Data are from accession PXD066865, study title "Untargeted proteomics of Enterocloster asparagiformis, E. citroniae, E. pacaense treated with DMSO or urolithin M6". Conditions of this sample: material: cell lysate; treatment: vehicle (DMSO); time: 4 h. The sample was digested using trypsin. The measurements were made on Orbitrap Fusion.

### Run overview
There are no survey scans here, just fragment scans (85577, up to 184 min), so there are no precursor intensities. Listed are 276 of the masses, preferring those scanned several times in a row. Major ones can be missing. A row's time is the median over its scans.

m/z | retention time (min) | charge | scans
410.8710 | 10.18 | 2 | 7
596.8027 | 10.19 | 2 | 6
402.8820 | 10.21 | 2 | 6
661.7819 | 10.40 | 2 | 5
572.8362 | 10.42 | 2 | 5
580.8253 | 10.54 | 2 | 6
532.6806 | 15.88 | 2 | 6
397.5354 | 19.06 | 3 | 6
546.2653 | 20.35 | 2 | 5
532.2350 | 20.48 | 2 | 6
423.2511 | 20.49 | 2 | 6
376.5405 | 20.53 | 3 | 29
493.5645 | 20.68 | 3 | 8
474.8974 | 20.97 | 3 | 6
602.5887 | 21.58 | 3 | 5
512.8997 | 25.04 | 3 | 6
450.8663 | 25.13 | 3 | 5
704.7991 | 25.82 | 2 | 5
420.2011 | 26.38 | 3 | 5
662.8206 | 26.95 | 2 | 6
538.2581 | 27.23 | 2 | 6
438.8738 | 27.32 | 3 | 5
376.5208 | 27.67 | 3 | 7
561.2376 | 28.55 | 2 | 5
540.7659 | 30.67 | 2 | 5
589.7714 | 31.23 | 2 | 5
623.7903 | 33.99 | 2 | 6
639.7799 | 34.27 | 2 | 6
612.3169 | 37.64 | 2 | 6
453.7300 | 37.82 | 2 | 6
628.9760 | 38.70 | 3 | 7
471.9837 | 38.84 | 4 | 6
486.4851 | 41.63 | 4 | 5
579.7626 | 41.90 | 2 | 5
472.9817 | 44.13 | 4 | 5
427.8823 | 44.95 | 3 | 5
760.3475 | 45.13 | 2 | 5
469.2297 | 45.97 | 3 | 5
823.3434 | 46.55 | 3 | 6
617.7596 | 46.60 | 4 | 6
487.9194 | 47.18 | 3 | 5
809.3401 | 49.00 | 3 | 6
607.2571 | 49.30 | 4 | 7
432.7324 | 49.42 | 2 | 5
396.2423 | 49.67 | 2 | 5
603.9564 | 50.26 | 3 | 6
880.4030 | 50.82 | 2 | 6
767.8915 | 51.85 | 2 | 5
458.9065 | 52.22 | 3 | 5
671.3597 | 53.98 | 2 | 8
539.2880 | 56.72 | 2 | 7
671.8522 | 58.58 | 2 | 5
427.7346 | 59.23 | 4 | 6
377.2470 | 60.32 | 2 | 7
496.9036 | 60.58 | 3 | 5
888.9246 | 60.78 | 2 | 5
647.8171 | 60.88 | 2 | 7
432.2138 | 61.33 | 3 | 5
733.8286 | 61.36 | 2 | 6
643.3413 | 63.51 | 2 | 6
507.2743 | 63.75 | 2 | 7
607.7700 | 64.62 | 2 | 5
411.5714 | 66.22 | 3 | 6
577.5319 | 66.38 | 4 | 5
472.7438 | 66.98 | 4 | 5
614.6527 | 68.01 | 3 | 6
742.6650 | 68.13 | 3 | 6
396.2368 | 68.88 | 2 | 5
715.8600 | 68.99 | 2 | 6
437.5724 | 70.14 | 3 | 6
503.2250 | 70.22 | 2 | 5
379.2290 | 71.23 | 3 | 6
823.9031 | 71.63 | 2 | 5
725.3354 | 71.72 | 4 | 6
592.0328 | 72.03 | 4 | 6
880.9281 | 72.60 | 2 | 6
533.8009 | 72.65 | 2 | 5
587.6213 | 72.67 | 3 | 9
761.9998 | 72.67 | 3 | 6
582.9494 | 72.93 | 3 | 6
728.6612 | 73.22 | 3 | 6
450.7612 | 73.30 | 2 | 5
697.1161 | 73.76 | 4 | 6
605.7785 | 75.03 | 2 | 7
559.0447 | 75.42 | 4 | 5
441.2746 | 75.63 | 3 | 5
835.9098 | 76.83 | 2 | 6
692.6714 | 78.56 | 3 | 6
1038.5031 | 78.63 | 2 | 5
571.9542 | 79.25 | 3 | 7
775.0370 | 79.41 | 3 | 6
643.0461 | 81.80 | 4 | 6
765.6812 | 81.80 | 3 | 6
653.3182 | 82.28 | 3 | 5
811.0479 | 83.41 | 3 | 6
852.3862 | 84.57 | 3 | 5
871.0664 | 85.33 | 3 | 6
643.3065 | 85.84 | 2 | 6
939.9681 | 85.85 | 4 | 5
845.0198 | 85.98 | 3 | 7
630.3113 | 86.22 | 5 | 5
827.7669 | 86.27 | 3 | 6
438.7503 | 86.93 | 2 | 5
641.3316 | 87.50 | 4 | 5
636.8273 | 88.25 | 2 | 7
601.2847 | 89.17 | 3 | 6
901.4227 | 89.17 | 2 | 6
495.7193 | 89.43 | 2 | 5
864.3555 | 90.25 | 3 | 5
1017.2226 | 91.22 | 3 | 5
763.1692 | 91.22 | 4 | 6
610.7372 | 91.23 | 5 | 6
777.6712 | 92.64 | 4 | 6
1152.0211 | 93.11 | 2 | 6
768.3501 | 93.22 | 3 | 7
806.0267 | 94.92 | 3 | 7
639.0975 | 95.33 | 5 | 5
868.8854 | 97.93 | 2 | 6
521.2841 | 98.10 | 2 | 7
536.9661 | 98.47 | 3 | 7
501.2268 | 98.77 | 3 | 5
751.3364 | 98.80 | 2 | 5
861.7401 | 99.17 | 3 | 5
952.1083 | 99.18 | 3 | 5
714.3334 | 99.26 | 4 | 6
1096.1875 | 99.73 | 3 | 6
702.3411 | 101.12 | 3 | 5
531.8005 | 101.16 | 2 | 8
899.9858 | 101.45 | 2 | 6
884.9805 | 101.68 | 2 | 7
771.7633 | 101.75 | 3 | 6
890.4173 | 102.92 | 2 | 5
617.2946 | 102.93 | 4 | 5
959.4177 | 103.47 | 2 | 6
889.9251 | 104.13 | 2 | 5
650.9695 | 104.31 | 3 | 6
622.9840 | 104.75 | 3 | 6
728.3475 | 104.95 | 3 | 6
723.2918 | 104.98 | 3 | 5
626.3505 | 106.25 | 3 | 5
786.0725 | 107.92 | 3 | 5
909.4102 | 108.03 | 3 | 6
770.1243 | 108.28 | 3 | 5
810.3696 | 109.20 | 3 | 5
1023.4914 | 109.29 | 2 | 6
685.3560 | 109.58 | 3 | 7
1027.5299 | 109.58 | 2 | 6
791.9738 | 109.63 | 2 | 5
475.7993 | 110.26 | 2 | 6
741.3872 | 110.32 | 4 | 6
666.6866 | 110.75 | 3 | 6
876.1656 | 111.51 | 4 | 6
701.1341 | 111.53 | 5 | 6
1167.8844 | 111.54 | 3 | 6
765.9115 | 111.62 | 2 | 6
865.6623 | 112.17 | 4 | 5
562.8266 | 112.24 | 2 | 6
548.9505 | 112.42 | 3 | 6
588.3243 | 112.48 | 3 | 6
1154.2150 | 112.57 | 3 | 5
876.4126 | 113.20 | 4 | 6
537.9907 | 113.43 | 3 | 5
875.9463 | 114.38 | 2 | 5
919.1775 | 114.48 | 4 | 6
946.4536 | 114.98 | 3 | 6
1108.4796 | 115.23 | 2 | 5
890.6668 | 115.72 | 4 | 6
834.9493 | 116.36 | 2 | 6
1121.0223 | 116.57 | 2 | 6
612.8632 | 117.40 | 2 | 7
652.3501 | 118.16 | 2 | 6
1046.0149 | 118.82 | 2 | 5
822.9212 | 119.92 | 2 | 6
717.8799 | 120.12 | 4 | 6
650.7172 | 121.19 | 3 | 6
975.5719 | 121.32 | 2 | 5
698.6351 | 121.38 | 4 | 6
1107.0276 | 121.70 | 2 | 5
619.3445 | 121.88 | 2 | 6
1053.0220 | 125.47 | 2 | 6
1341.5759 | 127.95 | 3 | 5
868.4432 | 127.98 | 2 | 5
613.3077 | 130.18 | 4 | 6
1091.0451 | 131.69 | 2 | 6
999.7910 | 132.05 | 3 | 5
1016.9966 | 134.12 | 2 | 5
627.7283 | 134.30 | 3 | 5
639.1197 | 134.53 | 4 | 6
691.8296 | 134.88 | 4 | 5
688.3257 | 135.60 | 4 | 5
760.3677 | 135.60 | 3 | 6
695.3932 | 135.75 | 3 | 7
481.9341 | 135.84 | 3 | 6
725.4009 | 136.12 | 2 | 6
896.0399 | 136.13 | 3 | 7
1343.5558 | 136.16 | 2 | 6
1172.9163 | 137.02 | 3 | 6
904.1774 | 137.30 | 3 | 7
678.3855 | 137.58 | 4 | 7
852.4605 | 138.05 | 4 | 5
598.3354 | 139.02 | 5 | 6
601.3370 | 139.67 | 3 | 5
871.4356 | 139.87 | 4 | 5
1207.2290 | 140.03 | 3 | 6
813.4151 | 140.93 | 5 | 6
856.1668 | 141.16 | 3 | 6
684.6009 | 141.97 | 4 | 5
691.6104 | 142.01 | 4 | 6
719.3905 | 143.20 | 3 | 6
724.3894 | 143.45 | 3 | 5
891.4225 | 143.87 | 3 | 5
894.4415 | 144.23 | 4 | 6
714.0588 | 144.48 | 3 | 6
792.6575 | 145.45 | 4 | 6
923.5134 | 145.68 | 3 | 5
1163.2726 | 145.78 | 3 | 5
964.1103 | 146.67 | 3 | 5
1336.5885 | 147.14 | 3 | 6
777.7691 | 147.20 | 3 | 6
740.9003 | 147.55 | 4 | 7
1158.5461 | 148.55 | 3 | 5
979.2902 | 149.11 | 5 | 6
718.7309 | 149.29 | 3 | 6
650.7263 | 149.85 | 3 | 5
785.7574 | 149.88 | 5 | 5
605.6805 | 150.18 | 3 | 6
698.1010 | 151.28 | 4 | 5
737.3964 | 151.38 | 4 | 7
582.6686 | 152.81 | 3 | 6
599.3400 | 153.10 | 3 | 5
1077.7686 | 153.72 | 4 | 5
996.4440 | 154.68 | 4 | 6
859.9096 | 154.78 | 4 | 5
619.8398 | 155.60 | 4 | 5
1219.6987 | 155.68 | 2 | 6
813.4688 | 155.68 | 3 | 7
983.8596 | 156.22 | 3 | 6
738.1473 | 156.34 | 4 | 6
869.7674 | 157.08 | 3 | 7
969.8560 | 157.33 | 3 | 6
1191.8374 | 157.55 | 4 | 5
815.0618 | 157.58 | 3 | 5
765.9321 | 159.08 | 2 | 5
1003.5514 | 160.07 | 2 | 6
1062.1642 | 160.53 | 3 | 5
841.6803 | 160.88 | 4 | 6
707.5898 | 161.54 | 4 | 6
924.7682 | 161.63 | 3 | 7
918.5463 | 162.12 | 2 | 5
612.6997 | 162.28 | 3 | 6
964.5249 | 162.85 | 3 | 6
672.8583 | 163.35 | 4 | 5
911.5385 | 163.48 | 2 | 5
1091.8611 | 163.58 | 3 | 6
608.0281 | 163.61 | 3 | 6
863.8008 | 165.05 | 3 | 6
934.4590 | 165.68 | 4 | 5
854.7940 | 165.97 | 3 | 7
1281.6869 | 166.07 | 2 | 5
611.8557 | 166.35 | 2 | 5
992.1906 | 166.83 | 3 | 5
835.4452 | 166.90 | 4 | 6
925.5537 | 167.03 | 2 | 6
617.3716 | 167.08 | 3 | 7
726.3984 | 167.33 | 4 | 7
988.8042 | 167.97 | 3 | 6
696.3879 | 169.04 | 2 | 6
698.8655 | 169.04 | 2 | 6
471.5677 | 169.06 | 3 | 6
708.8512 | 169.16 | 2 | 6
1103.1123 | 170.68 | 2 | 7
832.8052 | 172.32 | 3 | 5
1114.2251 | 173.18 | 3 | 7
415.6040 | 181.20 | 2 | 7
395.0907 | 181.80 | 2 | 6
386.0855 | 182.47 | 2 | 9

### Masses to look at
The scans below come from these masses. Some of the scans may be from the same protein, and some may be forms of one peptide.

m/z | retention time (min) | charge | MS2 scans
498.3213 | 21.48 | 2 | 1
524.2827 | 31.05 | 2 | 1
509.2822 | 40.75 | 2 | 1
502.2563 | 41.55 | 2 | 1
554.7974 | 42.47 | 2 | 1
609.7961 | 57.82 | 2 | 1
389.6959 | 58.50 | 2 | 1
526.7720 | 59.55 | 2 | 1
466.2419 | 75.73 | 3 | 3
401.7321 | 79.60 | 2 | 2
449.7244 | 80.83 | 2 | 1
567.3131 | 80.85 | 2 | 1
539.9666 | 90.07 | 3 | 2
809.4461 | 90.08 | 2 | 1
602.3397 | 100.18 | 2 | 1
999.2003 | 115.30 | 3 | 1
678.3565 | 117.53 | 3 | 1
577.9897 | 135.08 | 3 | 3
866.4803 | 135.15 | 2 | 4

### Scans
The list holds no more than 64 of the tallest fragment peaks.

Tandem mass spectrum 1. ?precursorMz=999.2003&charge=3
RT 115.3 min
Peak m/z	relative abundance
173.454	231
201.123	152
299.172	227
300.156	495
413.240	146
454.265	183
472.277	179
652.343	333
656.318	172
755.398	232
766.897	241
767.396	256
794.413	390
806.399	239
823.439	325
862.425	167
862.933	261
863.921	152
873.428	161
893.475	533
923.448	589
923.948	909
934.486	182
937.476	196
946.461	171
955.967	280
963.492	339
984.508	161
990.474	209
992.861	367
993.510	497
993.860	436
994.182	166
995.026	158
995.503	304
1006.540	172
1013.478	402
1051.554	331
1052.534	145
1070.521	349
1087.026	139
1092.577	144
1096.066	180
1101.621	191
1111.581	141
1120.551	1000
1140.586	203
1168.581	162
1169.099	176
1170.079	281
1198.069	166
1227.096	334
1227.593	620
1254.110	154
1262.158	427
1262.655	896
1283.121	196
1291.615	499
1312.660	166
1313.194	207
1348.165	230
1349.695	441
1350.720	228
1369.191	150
Matched peaks: 454.27 -> b4-H2O; 472.28 -> b4; 652.34 -> y6; 755.40 -> b7-H2O; 766.90 -> b15++; 767.40 -> b15++ isotope; 794.41 -> y8; 823.44 -> b16++; 893.48 -> y9; 992.86 -> precursor-H2O+++; 995.03 -> b19++; 995.50 -> b10-NH3; 1051.55 -> b20++; 1052.53 -> b11-NH3; 1092.58 -> b21-NH3++; 1111.58 -> y22++; 1262.16 -> y25++; 1262.66 -> y25++ isotope; 1312.66 -> y26++; 1349.70 -> y13
Peptide call: KLETPFGPAAGPHTQLTQNIVAAYVAGSR with an M+1 precursor (probable)
Protein: dihydrouracil dehydrogenase (NAD(+)) (ygfK, A0A3E2VBH7, Enterocloster citroniae)

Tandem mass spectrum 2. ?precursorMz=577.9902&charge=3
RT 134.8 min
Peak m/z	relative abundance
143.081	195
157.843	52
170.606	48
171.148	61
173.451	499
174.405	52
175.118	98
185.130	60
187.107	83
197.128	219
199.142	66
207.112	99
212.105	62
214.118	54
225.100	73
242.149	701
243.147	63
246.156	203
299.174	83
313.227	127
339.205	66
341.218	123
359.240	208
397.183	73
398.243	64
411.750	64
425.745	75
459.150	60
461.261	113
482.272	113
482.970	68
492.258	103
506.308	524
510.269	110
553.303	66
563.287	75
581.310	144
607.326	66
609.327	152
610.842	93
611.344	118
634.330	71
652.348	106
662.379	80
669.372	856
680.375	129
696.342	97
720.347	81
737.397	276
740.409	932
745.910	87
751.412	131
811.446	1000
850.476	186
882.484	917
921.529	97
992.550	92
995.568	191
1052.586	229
Matched peaks: 143.08 -> b2; 171.15 -> internal VV-CO; 175.12 -> y1; 185.13 -> internal LA; 199.14 -> internal VV; 214.12 -> internal VGG; 242.15 -> b3; 246.16 -> y2; 339.21 -> internal PAGL; 341.22 -> b4; 359.24 -> y3; 398.24 -> b5; 506.31 -> y4; 610.84 -> y12++; 611.34 -> y12++ isotope; 652.35 -> y5-NH3; 669.37 -> y5; 680.38 -> b9; 737.40 -> b10; 740.41 -> y6; 745.91 -> y16++; 811.45 -> y7; 850.48 -> b11; 882.48 -> y8; 992.55 -> b13; 995.57 -> y9; 1052.59 -> y10
Peptide call: AAVVGGGPAGLAAAYFLAR (secure)
Protein: dihydrouracil dehydrogenase (NAD(+)) (ygfK, A0A3E2VBH7, Enterocloster citroniae)

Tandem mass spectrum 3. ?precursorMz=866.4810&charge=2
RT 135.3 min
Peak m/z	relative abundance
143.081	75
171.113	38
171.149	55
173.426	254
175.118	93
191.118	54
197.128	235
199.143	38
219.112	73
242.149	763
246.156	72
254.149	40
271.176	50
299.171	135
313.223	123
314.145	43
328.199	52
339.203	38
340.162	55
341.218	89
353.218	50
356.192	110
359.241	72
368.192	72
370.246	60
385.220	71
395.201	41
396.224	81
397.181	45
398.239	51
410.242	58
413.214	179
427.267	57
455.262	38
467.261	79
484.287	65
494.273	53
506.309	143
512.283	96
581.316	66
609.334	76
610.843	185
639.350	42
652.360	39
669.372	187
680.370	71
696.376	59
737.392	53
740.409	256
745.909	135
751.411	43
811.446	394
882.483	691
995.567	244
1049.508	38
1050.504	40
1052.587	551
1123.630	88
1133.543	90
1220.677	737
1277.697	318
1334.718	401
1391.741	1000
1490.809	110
Same neutral mass as scan 2, at another charge and at about the same time. Recurring here: that scan's y5, y6, y7, y8, y9, y10, y12++ and y16++.
Matched peaks: 143.08 -> b2; 171.11 -> internal AV; 171.15 -> internal VV-CO; 175.12 -> y1; 199.14 -> internal VV; 242.15 -> b3; 246.16 -> y2; 313.22 -> a4; 339.20 -> internal PAGL; 341.22 -> b4; 359.24 -> y3; 370.25 -> a5; 398.24 -> b5; 410.24 -> internal PAGLA; 427.27 -> a6; 455.26 -> b6; 484.29 -> a7; 494.27 -> b7-H2O; 506.31 -> y4; 512.28 -> b7; 609.33 -> b8; 610.84 -> y12++; 639.35 -> y13++; 669.37 -> y5; 680.37 -> b9; 696.38 -> y15++; 737.39 -> b10; 740.41 -> y6; 745.91 -> y16++; 811.45 -> y7; 882.48 -> y8; 995.57 -> y9; 1052.59 -> y10; 1123.63 -> y11; 1220.68 -> y12; 1277.70 -> y13; 1334.72 -> y14; 1391.74 -> y15; 1490.81 -> y16
Peptide call: AAVVGGGPAGLAAAYFLAR (secure)
Protein: dihydrouracil dehydrogenase (NAD(+)) (ygfK, A0A3E2VBH7, Enterocloster citroniae)

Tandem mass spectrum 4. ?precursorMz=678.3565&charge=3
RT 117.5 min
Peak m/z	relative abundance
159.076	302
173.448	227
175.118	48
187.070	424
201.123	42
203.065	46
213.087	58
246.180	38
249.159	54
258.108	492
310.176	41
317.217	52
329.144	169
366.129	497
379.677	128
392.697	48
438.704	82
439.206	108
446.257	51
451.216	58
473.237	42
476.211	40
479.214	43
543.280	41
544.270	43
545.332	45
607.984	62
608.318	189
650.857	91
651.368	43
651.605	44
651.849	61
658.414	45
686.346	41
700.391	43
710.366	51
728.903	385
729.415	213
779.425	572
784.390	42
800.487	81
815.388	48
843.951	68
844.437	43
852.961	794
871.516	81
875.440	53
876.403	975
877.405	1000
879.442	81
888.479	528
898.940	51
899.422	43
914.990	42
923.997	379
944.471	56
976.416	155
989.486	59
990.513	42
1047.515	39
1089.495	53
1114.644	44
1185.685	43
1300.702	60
Matched peaks: 159.08 -> a2; 187.07 -> b2; 246.18 -> y2; 258.11 -> b3; 317.22 -> y3; 329.14 -> b4; 446.26 -> y4; 476.21 -> b5; 545.33 -> y5; 650.86 -> y13++; 658.41 -> y6; 700.39 -> y14++; 728.90 -> y15++; 779.43 -> y16++; 800.49 -> y8; 843.95 -> y17-H2O++; 844.44 -> y17-NH3++; 852.96 -> y17++; 871.52 -> y9; 888.48 -> y18++; 914.99 -> y19-H2O++; 924.00 -> y19++; 1114.64 -> y11; 1185.69 -> y12; 1300.70 -> y13
Peptide call: DAAAFTGVDADKAAALVEAVK (secure)
Protein: a variant or close relative of dihydrouracil dehydrogenase (NAD(+)) (ygfK, A0A3E2VBH7, Enterocloster citroniae)

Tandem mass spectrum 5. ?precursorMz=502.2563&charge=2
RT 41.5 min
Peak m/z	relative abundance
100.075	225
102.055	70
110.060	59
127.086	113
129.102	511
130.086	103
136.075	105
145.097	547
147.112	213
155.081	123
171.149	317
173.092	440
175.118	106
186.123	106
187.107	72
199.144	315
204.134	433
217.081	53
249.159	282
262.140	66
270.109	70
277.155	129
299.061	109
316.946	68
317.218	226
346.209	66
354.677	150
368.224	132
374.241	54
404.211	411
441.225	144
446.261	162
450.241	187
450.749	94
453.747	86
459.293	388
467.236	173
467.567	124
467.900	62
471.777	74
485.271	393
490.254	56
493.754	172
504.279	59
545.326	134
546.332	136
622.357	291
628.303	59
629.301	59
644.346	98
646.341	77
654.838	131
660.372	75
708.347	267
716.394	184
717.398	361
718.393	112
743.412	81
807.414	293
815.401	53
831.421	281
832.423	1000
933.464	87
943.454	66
Matched peaks: 102.06 -> immonium E; 129.10 -> y1-H2O; 130.09 -> y1-NH3; 145.10 -> a2; 147.11 -> y1; 155.08 -> b2-H2O; 173.09 -> b2; 186.12 -> y2-H2O; 187.11 -> y2-NH3; 204.13 -> y2; 270.11 -> b3-H2O; 317.22 -> y3; 446.26 -> y4; 545.33 -> y5; 716.39 -> y7; 831.42 -> y8
Peptide call: ATDGNVELGK (secure)
Protein: dihydrouracil dehydrogenase (NAD(+)) (ygfK, A0A3E2VBH7, Enterocloster citroniae)

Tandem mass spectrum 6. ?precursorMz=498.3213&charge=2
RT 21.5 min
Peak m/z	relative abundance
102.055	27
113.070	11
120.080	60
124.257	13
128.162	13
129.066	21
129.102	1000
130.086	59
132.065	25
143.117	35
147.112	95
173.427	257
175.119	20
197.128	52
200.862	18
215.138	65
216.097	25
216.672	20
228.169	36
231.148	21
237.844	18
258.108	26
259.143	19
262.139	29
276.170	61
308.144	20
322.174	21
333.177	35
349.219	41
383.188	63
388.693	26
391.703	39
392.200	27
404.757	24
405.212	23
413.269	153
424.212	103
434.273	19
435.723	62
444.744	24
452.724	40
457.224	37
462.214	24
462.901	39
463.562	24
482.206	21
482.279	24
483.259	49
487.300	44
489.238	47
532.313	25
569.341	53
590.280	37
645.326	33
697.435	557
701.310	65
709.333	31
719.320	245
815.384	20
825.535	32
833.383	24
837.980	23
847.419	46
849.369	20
Matched peaks: 129.10 -> y1-H2O; 130.09 -> y1-NH3; 143.12 -> a2; 147.11 -> y1; 349.22 -> y6++; 404.76 -> y7-NH3++; 413.27 -> y7++; 487.30 -> y4; 697.44 -> y6; 825.54 -> y7
Peptide call: AVKPLPSRK (uncertain)
Protein: dihydrouracil dehydrogenase (NAD(+)) (ygfK, A0A3E2VBH7, Enterocloster citroniae), if the peptide is right
Further peaks fit a co-eluting peptide: FKEQEADK, 2+, precursor 497.75. Ions: 262.14 -> y2; 276.17 -> b2; 333.18 -> y3; 405.21 -> b3; 590.28 -> y5; 719.32 -> y6; 847.42 -> y7

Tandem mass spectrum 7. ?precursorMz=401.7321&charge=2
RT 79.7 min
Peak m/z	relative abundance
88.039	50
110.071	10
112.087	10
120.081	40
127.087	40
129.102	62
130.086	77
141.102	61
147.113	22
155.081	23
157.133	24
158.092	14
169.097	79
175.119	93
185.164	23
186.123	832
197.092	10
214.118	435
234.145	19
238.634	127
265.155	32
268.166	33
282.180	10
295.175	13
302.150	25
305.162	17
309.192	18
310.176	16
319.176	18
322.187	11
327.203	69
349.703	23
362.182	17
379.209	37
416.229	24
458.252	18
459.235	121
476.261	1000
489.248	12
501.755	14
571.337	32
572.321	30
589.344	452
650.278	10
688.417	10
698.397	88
Matched peaks: 112.09 -> immonium R-NH3; 120.08 -> immonium F; 127.09 -> internal PG-CO; 155.08 -> internal PG; 158.09 -> y1-NH3; 175.12 -> y1; 186.12 -> a2; 197.09 -> b2-NH3; 214.12 -> b2; 238.63 -> y4++; 268.17 -> internal IPG; 295.18 -> y5++; 302.15 -> internal PGF; 305.16 -> y2-NH3; 309.19 -> b3-H2O; 310.18 -> b3-NH3; 322.19 -> y2; 327.20 -> b3; 362.18 -> y3-NH3; 379.21 -> y3; 458.25 -> y4-H2O; 459.24 -> y4-NH3; 476.26 -> y4; 572.32 -> y5-NH3; 589.34 -> y5; 688.42 -> y6
Peptide call: NVIPGFR (secure)
Protein: dihydrouracil dehydrogenase (NAD(+)) (ygfK, A0A3E2VBH7, Enterocloster citroniae)

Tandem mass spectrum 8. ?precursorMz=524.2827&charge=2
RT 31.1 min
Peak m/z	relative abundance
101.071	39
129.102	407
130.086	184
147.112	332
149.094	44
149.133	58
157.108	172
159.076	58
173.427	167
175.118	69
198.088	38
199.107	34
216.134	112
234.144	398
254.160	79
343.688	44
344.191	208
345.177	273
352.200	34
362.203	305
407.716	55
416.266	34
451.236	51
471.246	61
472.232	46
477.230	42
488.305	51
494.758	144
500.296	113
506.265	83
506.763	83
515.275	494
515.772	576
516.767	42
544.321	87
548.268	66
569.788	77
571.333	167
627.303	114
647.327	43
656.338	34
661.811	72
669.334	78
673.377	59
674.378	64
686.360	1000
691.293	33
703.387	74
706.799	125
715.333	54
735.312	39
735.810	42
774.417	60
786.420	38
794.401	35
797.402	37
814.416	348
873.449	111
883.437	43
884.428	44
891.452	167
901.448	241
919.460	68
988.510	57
Matched peaks: 101.07 -> immonium Q; 129.10 -> y1-H2O; 130.09 -> y1-NH3; 147.11 -> y1; 216.13 -> y2-H2O; 234.14 -> y2; 254.16 -> b2; 343.69 -> b6++; 344.19 -> y3-H2O; 345.18 -> y3-NH3; 362.20 -> y3; 407.72 -> b7++; 477.23 -> y4; 500.30 -> b4; 515.28 -> precursor-H2O++; 515.77 -> precursor-NH3++; 548.27 -> y5; 571.33 -> b5; 647.33 -> y6; 669.33 -> b6-NH3; 686.36 -> b6; 786.42 -> a7; 794.40 -> y7; 814.42 -> b7; 873.45 -> y8-H2O; 883.44 -> b8-H2O; 884.43 -> b8-NH3; 891.45 -> y8; 901.45 -> b8
Peptide call: RPFVADQSK (secure)
Protein: dihydrouracil dehydrogenase (NAD(+)) (ygfK, A0A3E2VBH7, Enterocloster citroniae)

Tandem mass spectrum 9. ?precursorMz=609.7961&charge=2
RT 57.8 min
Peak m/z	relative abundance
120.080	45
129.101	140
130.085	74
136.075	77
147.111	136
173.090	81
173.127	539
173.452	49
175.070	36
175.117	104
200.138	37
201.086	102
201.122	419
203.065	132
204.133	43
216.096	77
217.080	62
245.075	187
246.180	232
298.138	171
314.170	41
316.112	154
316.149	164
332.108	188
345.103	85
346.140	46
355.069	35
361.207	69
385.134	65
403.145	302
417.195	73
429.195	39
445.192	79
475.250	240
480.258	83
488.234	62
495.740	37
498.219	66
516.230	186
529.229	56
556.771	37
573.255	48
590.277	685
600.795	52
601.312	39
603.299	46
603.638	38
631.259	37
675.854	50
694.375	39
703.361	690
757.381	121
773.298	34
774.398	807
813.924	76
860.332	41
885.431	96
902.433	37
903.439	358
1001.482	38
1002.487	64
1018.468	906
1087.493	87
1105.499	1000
Matched peaks: 129.10 -> y1-H2O; 130.09 -> y1-NH3; 147.11 -> y1; 173.09 -> internal EA-CO; 173.13 -> a2; 175.07 -> internal SD-CO; 201.09 -> internal EA; 201.12 -> b2; 203.07 -> internal SD; 217.08 -> internal DE-CO; 245.08 -> internal DE; 246.18 -> y2; 298.14 -> b3-H2O; 314.17 -> internal EAI; 316.11 -> internal DEA; 316.15 -> b3; 332.11 -> internal SDE; 345.10 -> internal DND; 361.21 -> y3; 403.15 -> internal SDEA; 417.20 -> a4; 429.20 -> internal DEAI; 445.19 -> b4; 475.25 -> y4; 488.23 -> a5; 498.22 -> b5-H2O; 516.23 -> b5; 573.26 -> y5-NH3; 590.28 -> y5; 600.80 -> precursor-H2O++; 703.36 -> y6; 774.40 -> y7; 885.43 -> y8-H2O; 903.44 -> y8; 1018.47 -> y9; 1087.49 -> y10-H2O; 1105.50 -> y10
Peptide call: ISDEAIDNDVK (secure)
Protein: dihydrouracil dehydrogenase (NAD(+)) (ygfK, A0A3E2VBH7, Enterocloster citroniae)

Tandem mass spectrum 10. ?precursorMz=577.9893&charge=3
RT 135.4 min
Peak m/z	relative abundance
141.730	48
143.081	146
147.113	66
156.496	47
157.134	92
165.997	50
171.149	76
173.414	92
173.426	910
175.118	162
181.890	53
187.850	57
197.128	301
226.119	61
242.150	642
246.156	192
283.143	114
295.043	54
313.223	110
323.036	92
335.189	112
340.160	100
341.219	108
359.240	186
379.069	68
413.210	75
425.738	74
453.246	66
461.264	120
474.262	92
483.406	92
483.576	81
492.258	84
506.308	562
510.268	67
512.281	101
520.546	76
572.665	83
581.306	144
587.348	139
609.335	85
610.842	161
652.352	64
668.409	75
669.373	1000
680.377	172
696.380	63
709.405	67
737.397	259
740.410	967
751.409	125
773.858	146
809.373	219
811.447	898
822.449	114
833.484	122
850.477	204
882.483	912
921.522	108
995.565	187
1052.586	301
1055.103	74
The same neutral mass as scan 3, at another charge and at about the same time. Recurring here: scan 3's y5, y6, y7, y8, y9, y10, y12++ and y15++.
Matched peaks: 143.08 -> b2; 175.12 -> y1; 226.12 -> internal GPA; 242.15 -> b3; 246.16 -> y2; 313.22 -> a4; 335.19 -> y5++; 341.22 -> b4; 359.24 -> y3; 506.31 -> y4; 512.28 -> b7; 609.34 -> b8; 610.84 -> y12++; 669.37 -> y5; 680.38 -> b9; 696.38 -> y15++; 737.40 -> b10; 740.41 -> y6; 811.45 -> y7; 822.45 -> y18-NH3++; 850.48 -> b11; 882.48 -> y8; 921.52 -> b12; 995.57 -> y9; 1052.59 -> y10
Peptide call: AAVVGGGPAGLAAAYFLAR (secure)
Protein: dihydrouracil dehydrogenase (NAD(+)) (ygfK, A0A3E2VBH7, Enterocloster citroniae)

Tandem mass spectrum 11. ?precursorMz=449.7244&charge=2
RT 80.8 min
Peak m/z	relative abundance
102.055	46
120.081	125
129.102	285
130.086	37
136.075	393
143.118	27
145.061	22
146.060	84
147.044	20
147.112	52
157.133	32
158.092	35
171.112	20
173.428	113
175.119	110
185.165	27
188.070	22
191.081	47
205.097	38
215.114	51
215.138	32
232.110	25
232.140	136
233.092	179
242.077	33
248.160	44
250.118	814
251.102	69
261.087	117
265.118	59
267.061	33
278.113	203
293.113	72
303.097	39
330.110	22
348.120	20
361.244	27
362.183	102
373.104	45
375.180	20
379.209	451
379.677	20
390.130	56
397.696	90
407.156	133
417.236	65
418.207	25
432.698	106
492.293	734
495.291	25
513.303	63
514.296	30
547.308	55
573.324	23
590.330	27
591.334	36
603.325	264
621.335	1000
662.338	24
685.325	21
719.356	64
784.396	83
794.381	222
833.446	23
Matched peaks: 102.06 -> immonium E; 120.08 -> immonium F; 136.08 -> immonium Y; 158.09 -> y1-NH3; 175.12 -> y1; 205.10 -> internal FG; 215.11 -> y2-NH3; 232.14 -> y2; 250.12 -> a2; 261.09 -> b2-NH3; 265.12 -> internal YE-CO; 278.11 -> b2; 293.11 -> internal YE; 362.18 -> y3-NH3; 379.21 -> y3; 390.13 -> b3-NH3; 407.16 -> b3; 492.29 -> y4; 603.33 -> y5-H2O; 621.34 -> y5; 784.40 -> y6
Peptide call: NYEIFGR (secure)
Protein: dihydrouracil dehydrogenase (NAD(+)) (ygfK, A0A3E2VBH7, Enterocloster citroniae)

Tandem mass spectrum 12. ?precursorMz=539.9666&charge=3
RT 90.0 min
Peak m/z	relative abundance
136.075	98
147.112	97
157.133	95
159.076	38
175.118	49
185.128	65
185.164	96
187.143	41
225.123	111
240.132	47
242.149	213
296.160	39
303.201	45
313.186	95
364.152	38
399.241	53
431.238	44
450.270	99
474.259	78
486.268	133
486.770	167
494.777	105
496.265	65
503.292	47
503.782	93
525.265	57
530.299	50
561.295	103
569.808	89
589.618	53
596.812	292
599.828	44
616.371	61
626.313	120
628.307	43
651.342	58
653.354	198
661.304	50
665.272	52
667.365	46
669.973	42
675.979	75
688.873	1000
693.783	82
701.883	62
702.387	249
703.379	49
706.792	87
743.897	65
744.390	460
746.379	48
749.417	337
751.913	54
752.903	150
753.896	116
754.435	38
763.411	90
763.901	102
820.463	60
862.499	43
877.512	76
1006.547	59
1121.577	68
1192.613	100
Matched peaks: 147.11 -> y1; 157.13 -> internal AL-CO; 185.13 -> internal AL; 225.12 -> b2-NH3; 242.15 -> b2; 296.16 -> b3-NH3; 303.20 -> y3; 313.19 -> b3; 450.27 -> y4; 494.78 -> y9-H2O++; 503.78 -> y9++; 561.30 -> y10++; 596.81 -> y11++; 653.35 -> y12++; 688.87 -> y13++; 743.90 -> y14-H2O++; 744.39 -> y14-NH3++; 749.42 -> y7; 752.90 -> y14++; 877.51 -> y8; 1006.55 -> y9; 1121.58 -> y10; 1192.61 -> y11
Peptide call: LQALADEKGLEFGVK (secure)
Protein: dihydrouracil dehydrogenase (NAD(+)) (ygfK, A0A3E2VBH7, Enterocloster citroniae)

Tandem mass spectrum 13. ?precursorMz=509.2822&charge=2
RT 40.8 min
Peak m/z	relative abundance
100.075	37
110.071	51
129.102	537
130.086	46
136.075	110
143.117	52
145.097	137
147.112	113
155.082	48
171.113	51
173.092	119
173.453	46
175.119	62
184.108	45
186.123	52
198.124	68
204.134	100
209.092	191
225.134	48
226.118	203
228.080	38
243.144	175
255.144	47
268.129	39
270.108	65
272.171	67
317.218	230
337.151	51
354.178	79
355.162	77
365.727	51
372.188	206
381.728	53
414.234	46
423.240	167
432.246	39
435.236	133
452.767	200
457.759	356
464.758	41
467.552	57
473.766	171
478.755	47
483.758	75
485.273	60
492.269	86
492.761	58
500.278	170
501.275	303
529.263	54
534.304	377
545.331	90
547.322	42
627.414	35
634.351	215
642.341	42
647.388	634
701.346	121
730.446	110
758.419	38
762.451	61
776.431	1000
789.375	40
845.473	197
Matched peaks: 129.10 -> y1-H2O; 130.09 -> y1-NH3; 145.10 -> a2; 147.11 -> y1; 155.08 -> b2-H2O; 173.09 -> b2; 186.12 -> y2-H2O; 204.13 -> y2; 270.11 -> b3-H2O; 317.22 -> y3; 365.73 -> y7++; 414.23 -> y4-H2O; 423.24 -> y8++; 432.25 -> y4; 464.76 -> y9-H2O++; 473.77 -> y9++; 500.28 -> precursor-H2O++; 545.33 -> y5; 701.35 -> b7; 730.45 -> y7; 845.47 -> y8
Peptide call: ATDGKLDLGK (secure)
Protein: a variant or close relative of dihydrouracil dehydrogenase (NAD(+)) (ygfK, A0A3E2VBH7, Enterocloster citroniae)

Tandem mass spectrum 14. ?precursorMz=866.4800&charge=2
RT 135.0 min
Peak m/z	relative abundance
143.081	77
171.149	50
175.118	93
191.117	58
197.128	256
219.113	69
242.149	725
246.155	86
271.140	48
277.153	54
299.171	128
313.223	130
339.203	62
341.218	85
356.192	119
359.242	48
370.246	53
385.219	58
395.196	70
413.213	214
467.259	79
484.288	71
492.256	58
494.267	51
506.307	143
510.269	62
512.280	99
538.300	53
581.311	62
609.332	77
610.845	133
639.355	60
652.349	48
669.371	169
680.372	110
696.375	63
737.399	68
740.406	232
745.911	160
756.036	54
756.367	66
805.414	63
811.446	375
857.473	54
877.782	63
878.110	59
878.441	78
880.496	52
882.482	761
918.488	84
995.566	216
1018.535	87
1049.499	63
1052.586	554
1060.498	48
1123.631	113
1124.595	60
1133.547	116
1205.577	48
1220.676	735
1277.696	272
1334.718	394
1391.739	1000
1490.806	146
The same neutral mass as scan 10, at another charge and at about the same time. Recurring here: that scan's y5, y6, y7, y8, y9, y10, y12++ and y15++.
Matched peaks: 143.08 -> b2; 175.12 -> y1; 242.15 -> b3; 246.16 -> y2; 271.14 -> internal VGGG; 313.22 -> a4; 339.20 -> internal PAGL; 341.22 -> b4; 359.24 -> y3; 484.29 -> a7; 494.27 -> b7-H2O; 506.31 -> y4; 512.28 -> b7; 609.33 -> b8; 610.85 -> y12++; 639.36 -> y13++; 652.35 -> y5-NH3; 669.37 -> y5; 680.37 -> b9; 696.38 -> y15++; 737.40 -> b10; 740.41 -> y6; 745.91 -> y16++; 811.45 -> y7; 857.47 -> precursor-H2O++; 882.48 -> y8; 995.57 -> y9; 1052.59 -> y10; 1123.63 -> y11; 1220.68 -> y12; 1277.70 -> y13; 1334.72 -> y14; 1391.74 -> y15; 1490.81 -> y16
Peptide call: AAVVGGGPAGLAAAYFLAR (secure)
Protein: dihydrouracil dehydrogenase (NAD(+)) (ygfK, A0A3E2VBH7, Enterocloster citroniae)

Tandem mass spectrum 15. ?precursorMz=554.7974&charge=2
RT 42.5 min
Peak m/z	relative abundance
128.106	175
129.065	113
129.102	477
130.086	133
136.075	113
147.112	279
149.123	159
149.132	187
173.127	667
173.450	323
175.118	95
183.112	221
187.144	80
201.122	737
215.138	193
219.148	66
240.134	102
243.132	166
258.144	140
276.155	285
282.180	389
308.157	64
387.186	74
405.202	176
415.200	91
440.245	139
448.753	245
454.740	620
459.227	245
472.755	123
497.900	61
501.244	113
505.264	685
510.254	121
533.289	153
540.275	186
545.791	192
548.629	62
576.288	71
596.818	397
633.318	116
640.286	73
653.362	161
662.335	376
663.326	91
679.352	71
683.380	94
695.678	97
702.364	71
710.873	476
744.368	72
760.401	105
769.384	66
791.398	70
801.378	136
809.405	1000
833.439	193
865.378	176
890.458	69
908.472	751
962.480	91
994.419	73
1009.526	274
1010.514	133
Matched peaks: 129.10 -> y1-H2O; 130.09 -> y1-NH3; 147.11 -> y1; 173.13 -> a2; 183.11 -> b2-H2O; 201.12 -> b2; 258.14 -> y2-H2O; 276.16 -> y2; 282.18 -> b3-H2O; 387.19 -> y3-H2O; 405.20 -> y3; 454.74 -> y7++; 505.26 -> y8++; 533.29 -> y4; 545.79 -> precursor-H2O++; 662.34 -> y5; 791.40 -> y6-H2O; 809.41 -> y6; 833.44 -> b7; 890.46 -> y7-H2O; 908.47 -> y7; 962.48 -> b8; 1009.53 -> y8
Peptide call: VTVFEKEEK (secure)
Protein: dihydrouracil dehydrogenase (NAD(+)) (ygfK, A0A3E2VBH7, Enterocloster citroniae)

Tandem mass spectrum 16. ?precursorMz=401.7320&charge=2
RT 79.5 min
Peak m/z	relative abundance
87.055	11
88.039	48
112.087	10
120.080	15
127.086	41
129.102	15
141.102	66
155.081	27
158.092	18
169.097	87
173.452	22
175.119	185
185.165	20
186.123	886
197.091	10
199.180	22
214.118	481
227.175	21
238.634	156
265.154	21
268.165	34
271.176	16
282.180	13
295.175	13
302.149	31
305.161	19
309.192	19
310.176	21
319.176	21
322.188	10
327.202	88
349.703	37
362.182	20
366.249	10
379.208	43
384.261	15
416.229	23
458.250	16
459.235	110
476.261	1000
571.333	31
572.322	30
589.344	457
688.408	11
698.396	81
The same precursor as scan 7 and at about the same time. The peaks in common include scan 7's y1, y2, y3, y4, y4++, y5, y5++ and y6.
Matched peaks: 87.06 -> a1; 112.09 -> immonium R-NH3; 120.08 -> immonium F; 127.09 -> internal PG-CO; 155.08 -> internal PG; 158.09 -> y1-NH3; 175.12 -> y1; 186.12 -> a2; 197.09 -> b2-NH3; 214.12 -> b2; 238.63 -> y4++; 268.17 -> internal IPG; 295.18 -> y5++; 302.15 -> internal PGF; 305.16 -> y2-NH3; 309.19 -> b3-H2O; 310.18 -> b3-NH3; 322.19 -> y2; 327.20 -> b3; 362.18 -> y3-NH3; 379.21 -> y3; 458.25 -> y4-H2O; 459.24 -> y4-NH3; 476.26 -> y4; 572.32 -> y5-NH3; 589.34 -> y5; 688.41 -> y6
Peptide call: NVIPGFR (secure)
Protein: dihydrouracil dehydrogenase (NAD(+)) (ygfK, A0A3E2VBH7, Enterocloster citroniae)

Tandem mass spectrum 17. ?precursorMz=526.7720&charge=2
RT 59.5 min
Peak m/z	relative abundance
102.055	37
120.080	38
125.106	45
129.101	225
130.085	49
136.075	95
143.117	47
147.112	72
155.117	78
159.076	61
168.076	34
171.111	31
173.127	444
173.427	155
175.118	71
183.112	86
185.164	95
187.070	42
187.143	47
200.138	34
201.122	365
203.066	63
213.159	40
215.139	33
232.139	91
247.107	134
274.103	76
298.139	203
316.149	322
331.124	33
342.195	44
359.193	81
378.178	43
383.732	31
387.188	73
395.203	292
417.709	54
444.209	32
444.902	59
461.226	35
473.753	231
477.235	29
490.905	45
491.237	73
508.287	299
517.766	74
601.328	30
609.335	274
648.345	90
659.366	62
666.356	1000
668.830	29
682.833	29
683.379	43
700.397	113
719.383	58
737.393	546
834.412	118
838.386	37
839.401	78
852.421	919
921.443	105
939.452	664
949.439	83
Matched peaks: 136.08 -> immonium Y; 159.08 -> internal GT; 173.13 -> a2; 175.12 -> y1; 183.11 -> b2-H2O; 187.07 -> internal DA; 187.14 -> internal TI-CO; 201.12 -> b2; 203.07 -> internal SD; 215.14 -> internal TI; 232.14 -> y2; 274.10 -> internal SDA; 298.14 -> b3-H2O; 316.15 -> b3; 331.12 -> internal SDAG; 359.19 -> a4; 378.18 -> y3-NH3; 387.19 -> b4; 395.20 -> y3; 417.71 -> y8-H2O++; 444.21 -> b5; 461.23 -> y9-H2O++; 508.29 -> y4; 517.77 -> precursor-H2O++; 609.34 -> y5; 648.35 -> y6-H2O; 666.36 -> y6; 719.38 -> y7-H2O; 737.39 -> y7; 834.41 -> y8-H2O; 852.42 -> y8; 921.44 -> y9-H2O; 939.45 -> y9
Peptide call: LSDAGTIYGR (secure)
Protein: a variant or close relative of dihydrouracil dehydrogenase (NAD(+)) (ygfK, A0A3E2VBH7, Enterocloster citroniae)

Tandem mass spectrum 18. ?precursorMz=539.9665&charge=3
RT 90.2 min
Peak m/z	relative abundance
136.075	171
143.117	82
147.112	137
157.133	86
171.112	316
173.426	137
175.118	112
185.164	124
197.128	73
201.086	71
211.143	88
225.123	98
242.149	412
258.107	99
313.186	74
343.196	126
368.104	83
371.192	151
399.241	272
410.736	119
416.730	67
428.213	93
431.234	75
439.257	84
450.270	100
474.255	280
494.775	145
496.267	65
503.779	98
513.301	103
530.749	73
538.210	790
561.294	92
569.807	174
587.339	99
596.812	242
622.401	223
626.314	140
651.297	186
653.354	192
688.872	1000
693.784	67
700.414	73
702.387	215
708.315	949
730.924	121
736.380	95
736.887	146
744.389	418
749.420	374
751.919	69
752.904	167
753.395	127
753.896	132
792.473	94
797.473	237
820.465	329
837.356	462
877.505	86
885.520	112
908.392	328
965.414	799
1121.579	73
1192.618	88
Same precursor as scan 12 and at about the same time. The peaks in common include that scan's y9++, y10, y10++, y11, y11++, y12++, y13++ and y14++.
Matched peaks: 147.11 -> y1; 225.12 -> b2-NH3; 242.15 -> b2; 313.19 -> b3; 371.19 -> internal ALAD; 439.26 -> y8++; 450.27 -> y4; 494.78 -> y9-H2O++; 503.78 -> y9++; 561.29 -> y10++; 596.81 -> y11++; 653.35 -> y12++; 688.87 -> y13++; 744.39 -> y14-NH3++; 749.42 -> y7; 752.90 -> y14++; 877.51 -> y8; 1121.58 -> y10; 1192.62 -> y11
Peptide call: LQALADEKGLEFGVK (secure)
Protein: dihydrouracil dehydrogenase (NAD(+)) (ygfK, A0A3E2VBH7, Enterocloster citroniae)

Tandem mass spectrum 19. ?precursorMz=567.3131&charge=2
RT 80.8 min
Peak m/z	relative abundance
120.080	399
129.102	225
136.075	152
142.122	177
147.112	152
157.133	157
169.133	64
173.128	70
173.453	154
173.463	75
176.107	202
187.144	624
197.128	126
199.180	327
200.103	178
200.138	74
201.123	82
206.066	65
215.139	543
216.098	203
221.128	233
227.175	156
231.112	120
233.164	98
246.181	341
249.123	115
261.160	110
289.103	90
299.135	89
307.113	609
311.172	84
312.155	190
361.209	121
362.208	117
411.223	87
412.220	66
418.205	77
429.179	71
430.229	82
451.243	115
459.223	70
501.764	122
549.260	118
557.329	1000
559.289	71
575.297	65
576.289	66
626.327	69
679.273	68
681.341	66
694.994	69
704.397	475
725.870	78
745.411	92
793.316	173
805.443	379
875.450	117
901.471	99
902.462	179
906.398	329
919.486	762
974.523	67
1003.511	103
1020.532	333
Matched peaks: 120.08 -> immonium F; 129.10 -> y1-H2O; 147.11 -> y1; 187.14 -> a2; 197.13 -> b2-H2O; 215.14 -> b2; 216.10 -> internal TN; 221.13 -> internal TF-CO; 231.11 -> internal TF-H2O; 246.18 -> y2; 249.12 -> internal TF; 311.17 -> b3-H2O; 312.16 -> b3-NH3; 361.21 -> y3; 411.22 -> internal PVDV; 412.22 -> b4-H2O; 430.23 -> b4; 451.24 -> y8-H2O++; 459.22 -> internal FPVD; 501.76 -> y9-H2O++; 557.33 -> y5; 559.29 -> b5-H2O; 704.40 -> y6; 805.44 -> y7; 901.47 -> y8-H2O; 902.46 -> y8-NH3; 919.49 -> y8; 1003.51 -> y9-NH3; 1020.53 -> y9
Peptide call: ITNTFPVDVK (secure)
Protein: dihydrouracil dehydrogenase (NAD(+)) (ygfK, A0A3E2VBH7, Enterocloster citroniae)

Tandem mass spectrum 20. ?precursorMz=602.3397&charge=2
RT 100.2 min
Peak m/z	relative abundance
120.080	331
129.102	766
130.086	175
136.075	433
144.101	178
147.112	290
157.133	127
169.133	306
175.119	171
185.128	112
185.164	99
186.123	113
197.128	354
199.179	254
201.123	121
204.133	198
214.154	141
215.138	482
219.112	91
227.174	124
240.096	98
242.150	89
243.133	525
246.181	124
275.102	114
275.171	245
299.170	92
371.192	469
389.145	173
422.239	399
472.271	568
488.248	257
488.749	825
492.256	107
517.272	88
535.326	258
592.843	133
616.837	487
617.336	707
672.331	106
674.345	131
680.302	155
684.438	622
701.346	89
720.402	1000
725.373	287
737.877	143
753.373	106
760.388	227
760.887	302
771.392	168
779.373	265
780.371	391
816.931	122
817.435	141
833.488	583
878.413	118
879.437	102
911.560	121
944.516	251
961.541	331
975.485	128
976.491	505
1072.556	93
Matched peaks: 120.08 -> immonium F; 129.10 -> y1-H2O; 130.09 -> y1-NH3; 147.11 -> y1; 186.12 -> y2-H2O; 204.13 -> y2; 215.14 -> a2; 243.13 -> b2; 275.17 -> y3; 299.17 -> internal QIG; 371.19 -> b3; 422.24 -> y4; 535.33 -> y5; 720.40 -> y7; 833.49 -> y8; 944.52 -> y9-NH3; 961.54 -> y9
Peptide call: LEQIGQIFAGK (secure)
Protein: dihydrouracil dehydrogenase (NAD(+)) (ygfK, A0A3E2VBH7, Enterocloster citroniae)

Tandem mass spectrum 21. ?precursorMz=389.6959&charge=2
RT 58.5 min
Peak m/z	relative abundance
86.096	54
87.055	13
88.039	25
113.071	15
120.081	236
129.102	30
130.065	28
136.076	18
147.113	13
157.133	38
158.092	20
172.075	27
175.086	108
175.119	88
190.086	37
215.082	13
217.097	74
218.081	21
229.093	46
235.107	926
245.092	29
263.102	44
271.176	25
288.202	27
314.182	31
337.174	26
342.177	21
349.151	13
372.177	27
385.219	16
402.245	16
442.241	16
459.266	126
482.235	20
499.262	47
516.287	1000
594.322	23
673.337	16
Matched peaks: 86.10 -> immonium L/I; 87.06 -> immonium N; 88.04 -> a1; 120.08 -> immonium F; 158.09 -> y1-NH3; 175.12 -> y1; 229.09 -> internal GGN; 235.11 -> a2; 245.09 -> b2-H2O; 263.10 -> b2; 271.18 -> y2-NH3; 288.20 -> y2; 342.18 -> internal GGNL; 385.22 -> y3-NH3; 402.25 -> y3; 442.24 -> y4-NH3; 459.27 -> y4; 499.26 -> y5-NH3; 516.29 -> y5
Peptide call: DFGGNLR (secure)
Protein: dihydrouracil dehydrogenase (NAD(+)) (ygfK, A0A3E2VBH7, Enterocloster citroniae)

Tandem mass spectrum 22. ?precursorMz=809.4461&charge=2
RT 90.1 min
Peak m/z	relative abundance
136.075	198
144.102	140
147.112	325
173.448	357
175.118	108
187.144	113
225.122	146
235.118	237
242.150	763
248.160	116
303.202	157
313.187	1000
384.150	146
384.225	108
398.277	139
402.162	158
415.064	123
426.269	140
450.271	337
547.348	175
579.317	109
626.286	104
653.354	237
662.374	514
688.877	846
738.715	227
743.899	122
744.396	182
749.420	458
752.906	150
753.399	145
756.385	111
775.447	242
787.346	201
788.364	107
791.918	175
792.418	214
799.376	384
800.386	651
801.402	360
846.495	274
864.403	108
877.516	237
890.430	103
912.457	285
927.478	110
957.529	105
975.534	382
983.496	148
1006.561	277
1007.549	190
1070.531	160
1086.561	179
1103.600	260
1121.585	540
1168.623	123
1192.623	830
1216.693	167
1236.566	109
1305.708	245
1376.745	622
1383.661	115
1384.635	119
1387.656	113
Same neutral mass as scan 18, in a different charge state and at about the same time. Shared peaks include that scan's y4, y7, y8, y10, y11, y12++, y13++ and y14++.
Matched peaks: 147.11 -> y1; 225.12 -> b2-NH3; 242.15 -> b2; 303.20 -> y3; 313.19 -> b3; 384.23 -> internal QALA; 398.28 -> a4; 426.27 -> b4; 450.27 -> y4; 579.32 -> y5; 653.35 -> y12++; 688.88 -> y13++; 743.90 -> y14-H2O++; 744.40 -> y14-NH3++; 749.42 -> y7; 752.91 -> y14++; 877.52 -> y8; 1006.56 -> y9; 1121.59 -> y10; 1168.62 -> b11; 1192.62 -> y11; 1305.71 -> y12; 1376.75 -> y13
Peptide call: LQALADEKGLEFGVK (secure)
Protein: dihydrouracil dehydrogenase (NAD(+)) (ygfK, A0A3E2VBH7, Enterocloster citroniae)

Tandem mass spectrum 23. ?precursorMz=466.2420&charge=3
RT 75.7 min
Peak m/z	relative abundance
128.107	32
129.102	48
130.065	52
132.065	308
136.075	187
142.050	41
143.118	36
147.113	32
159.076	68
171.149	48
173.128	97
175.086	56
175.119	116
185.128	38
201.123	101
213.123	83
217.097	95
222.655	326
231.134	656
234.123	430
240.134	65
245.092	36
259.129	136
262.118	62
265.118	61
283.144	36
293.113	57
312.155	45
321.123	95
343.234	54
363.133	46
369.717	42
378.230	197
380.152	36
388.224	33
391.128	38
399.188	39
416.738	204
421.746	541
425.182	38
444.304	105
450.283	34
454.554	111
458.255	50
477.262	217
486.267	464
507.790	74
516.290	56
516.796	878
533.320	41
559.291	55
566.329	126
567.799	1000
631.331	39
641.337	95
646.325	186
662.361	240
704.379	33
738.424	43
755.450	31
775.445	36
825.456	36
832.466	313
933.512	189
Matched peaks: 136.08 -> immonium Y; 175.12 -> y1; 222.66 -> y3++; 234.12 -> a2; 245.09 -> b2-NH3; 262.12 -> b2; 265.12 -> internal YE-CO; 293.11 -> internal YE; 312.16 -> internal PVD; 369.72 -> y6-NH3++; 378.23 -> y6++; 399.19 -> internal SPVD; 421.75 -> y7++; 425.18 -> b3; 444.30 -> y3; 477.26 -> y8-H2O++; 486.27 -> y8++; 559.29 -> y9-NH3++; 567.80 -> y9++; 641.34 -> y10++; 738.42 -> y6-NH3; 755.45 -> y6; 825.46 -> y7-NH3
Peptide call: NFYESPVDIRR with an M+1 precursor (secure)
Protein: dihydrouracil dehydrogenase (NAD(+)) (ygfK, A0A3E2VBH7, Enterocloster citroniae)

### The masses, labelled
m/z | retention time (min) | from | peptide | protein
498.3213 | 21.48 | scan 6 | AVKPLPSRK (uncertain) | ygfK, if the peptide is right
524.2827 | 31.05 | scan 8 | RPFVADQSK | ygfK
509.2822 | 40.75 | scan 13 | ATDGKLDLGK | a variant or close relative of ygfK
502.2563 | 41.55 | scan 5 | ATDGNVELGK | ygfK
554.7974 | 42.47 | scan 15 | VTVFEKEEK | ygfK
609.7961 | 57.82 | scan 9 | ISDEAIDNDVK | ygfK
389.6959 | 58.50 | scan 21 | DFGGNLR | ygfK
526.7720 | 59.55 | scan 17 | LSDAGTIYGR | a variant or close relative of ygfK
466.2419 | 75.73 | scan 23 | NFYESPVDIRR with an M+1 precursor | ygfK
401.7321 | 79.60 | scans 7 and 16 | NVIPGFR | ygfK
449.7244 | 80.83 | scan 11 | NYEIFGR | ygfK
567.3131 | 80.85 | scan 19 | ITNTFPVDVK | ygfK
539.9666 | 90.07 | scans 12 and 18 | LQALADEKGLEFGVK | ygfK
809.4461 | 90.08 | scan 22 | LQALADEKGLEFGVK | ygfK
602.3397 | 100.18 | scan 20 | LEQIGQIFAGK | ygfK
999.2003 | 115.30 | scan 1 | KLETPFGPAAGPHTQLTQNIVAAYVAGSR with an M+1 precursor | ygfK
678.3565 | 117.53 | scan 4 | DAAAFTGVDADKAAALVEAVK | a variant or close relative of ygfK
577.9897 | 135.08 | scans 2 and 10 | AAVVGGGPAGLAAAYFLAR | ygfK
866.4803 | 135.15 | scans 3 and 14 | AAVVGGGPAGLAAAYFLAR | ygfK

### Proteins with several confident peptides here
- Scans 1, 2, 3, 4, 5, 7, 8, 9, 10, 11, 12, 13, 14, 15, 16, 17, 18, 19, 20, 21, 22 and 23: 16 peptides of dihydrouracil dehydrogenase (NAD(+)) (ygfK, A0A3E2VBH7, Enterocloster citroniae) or of its close relatives. Scan 6 may belong here too.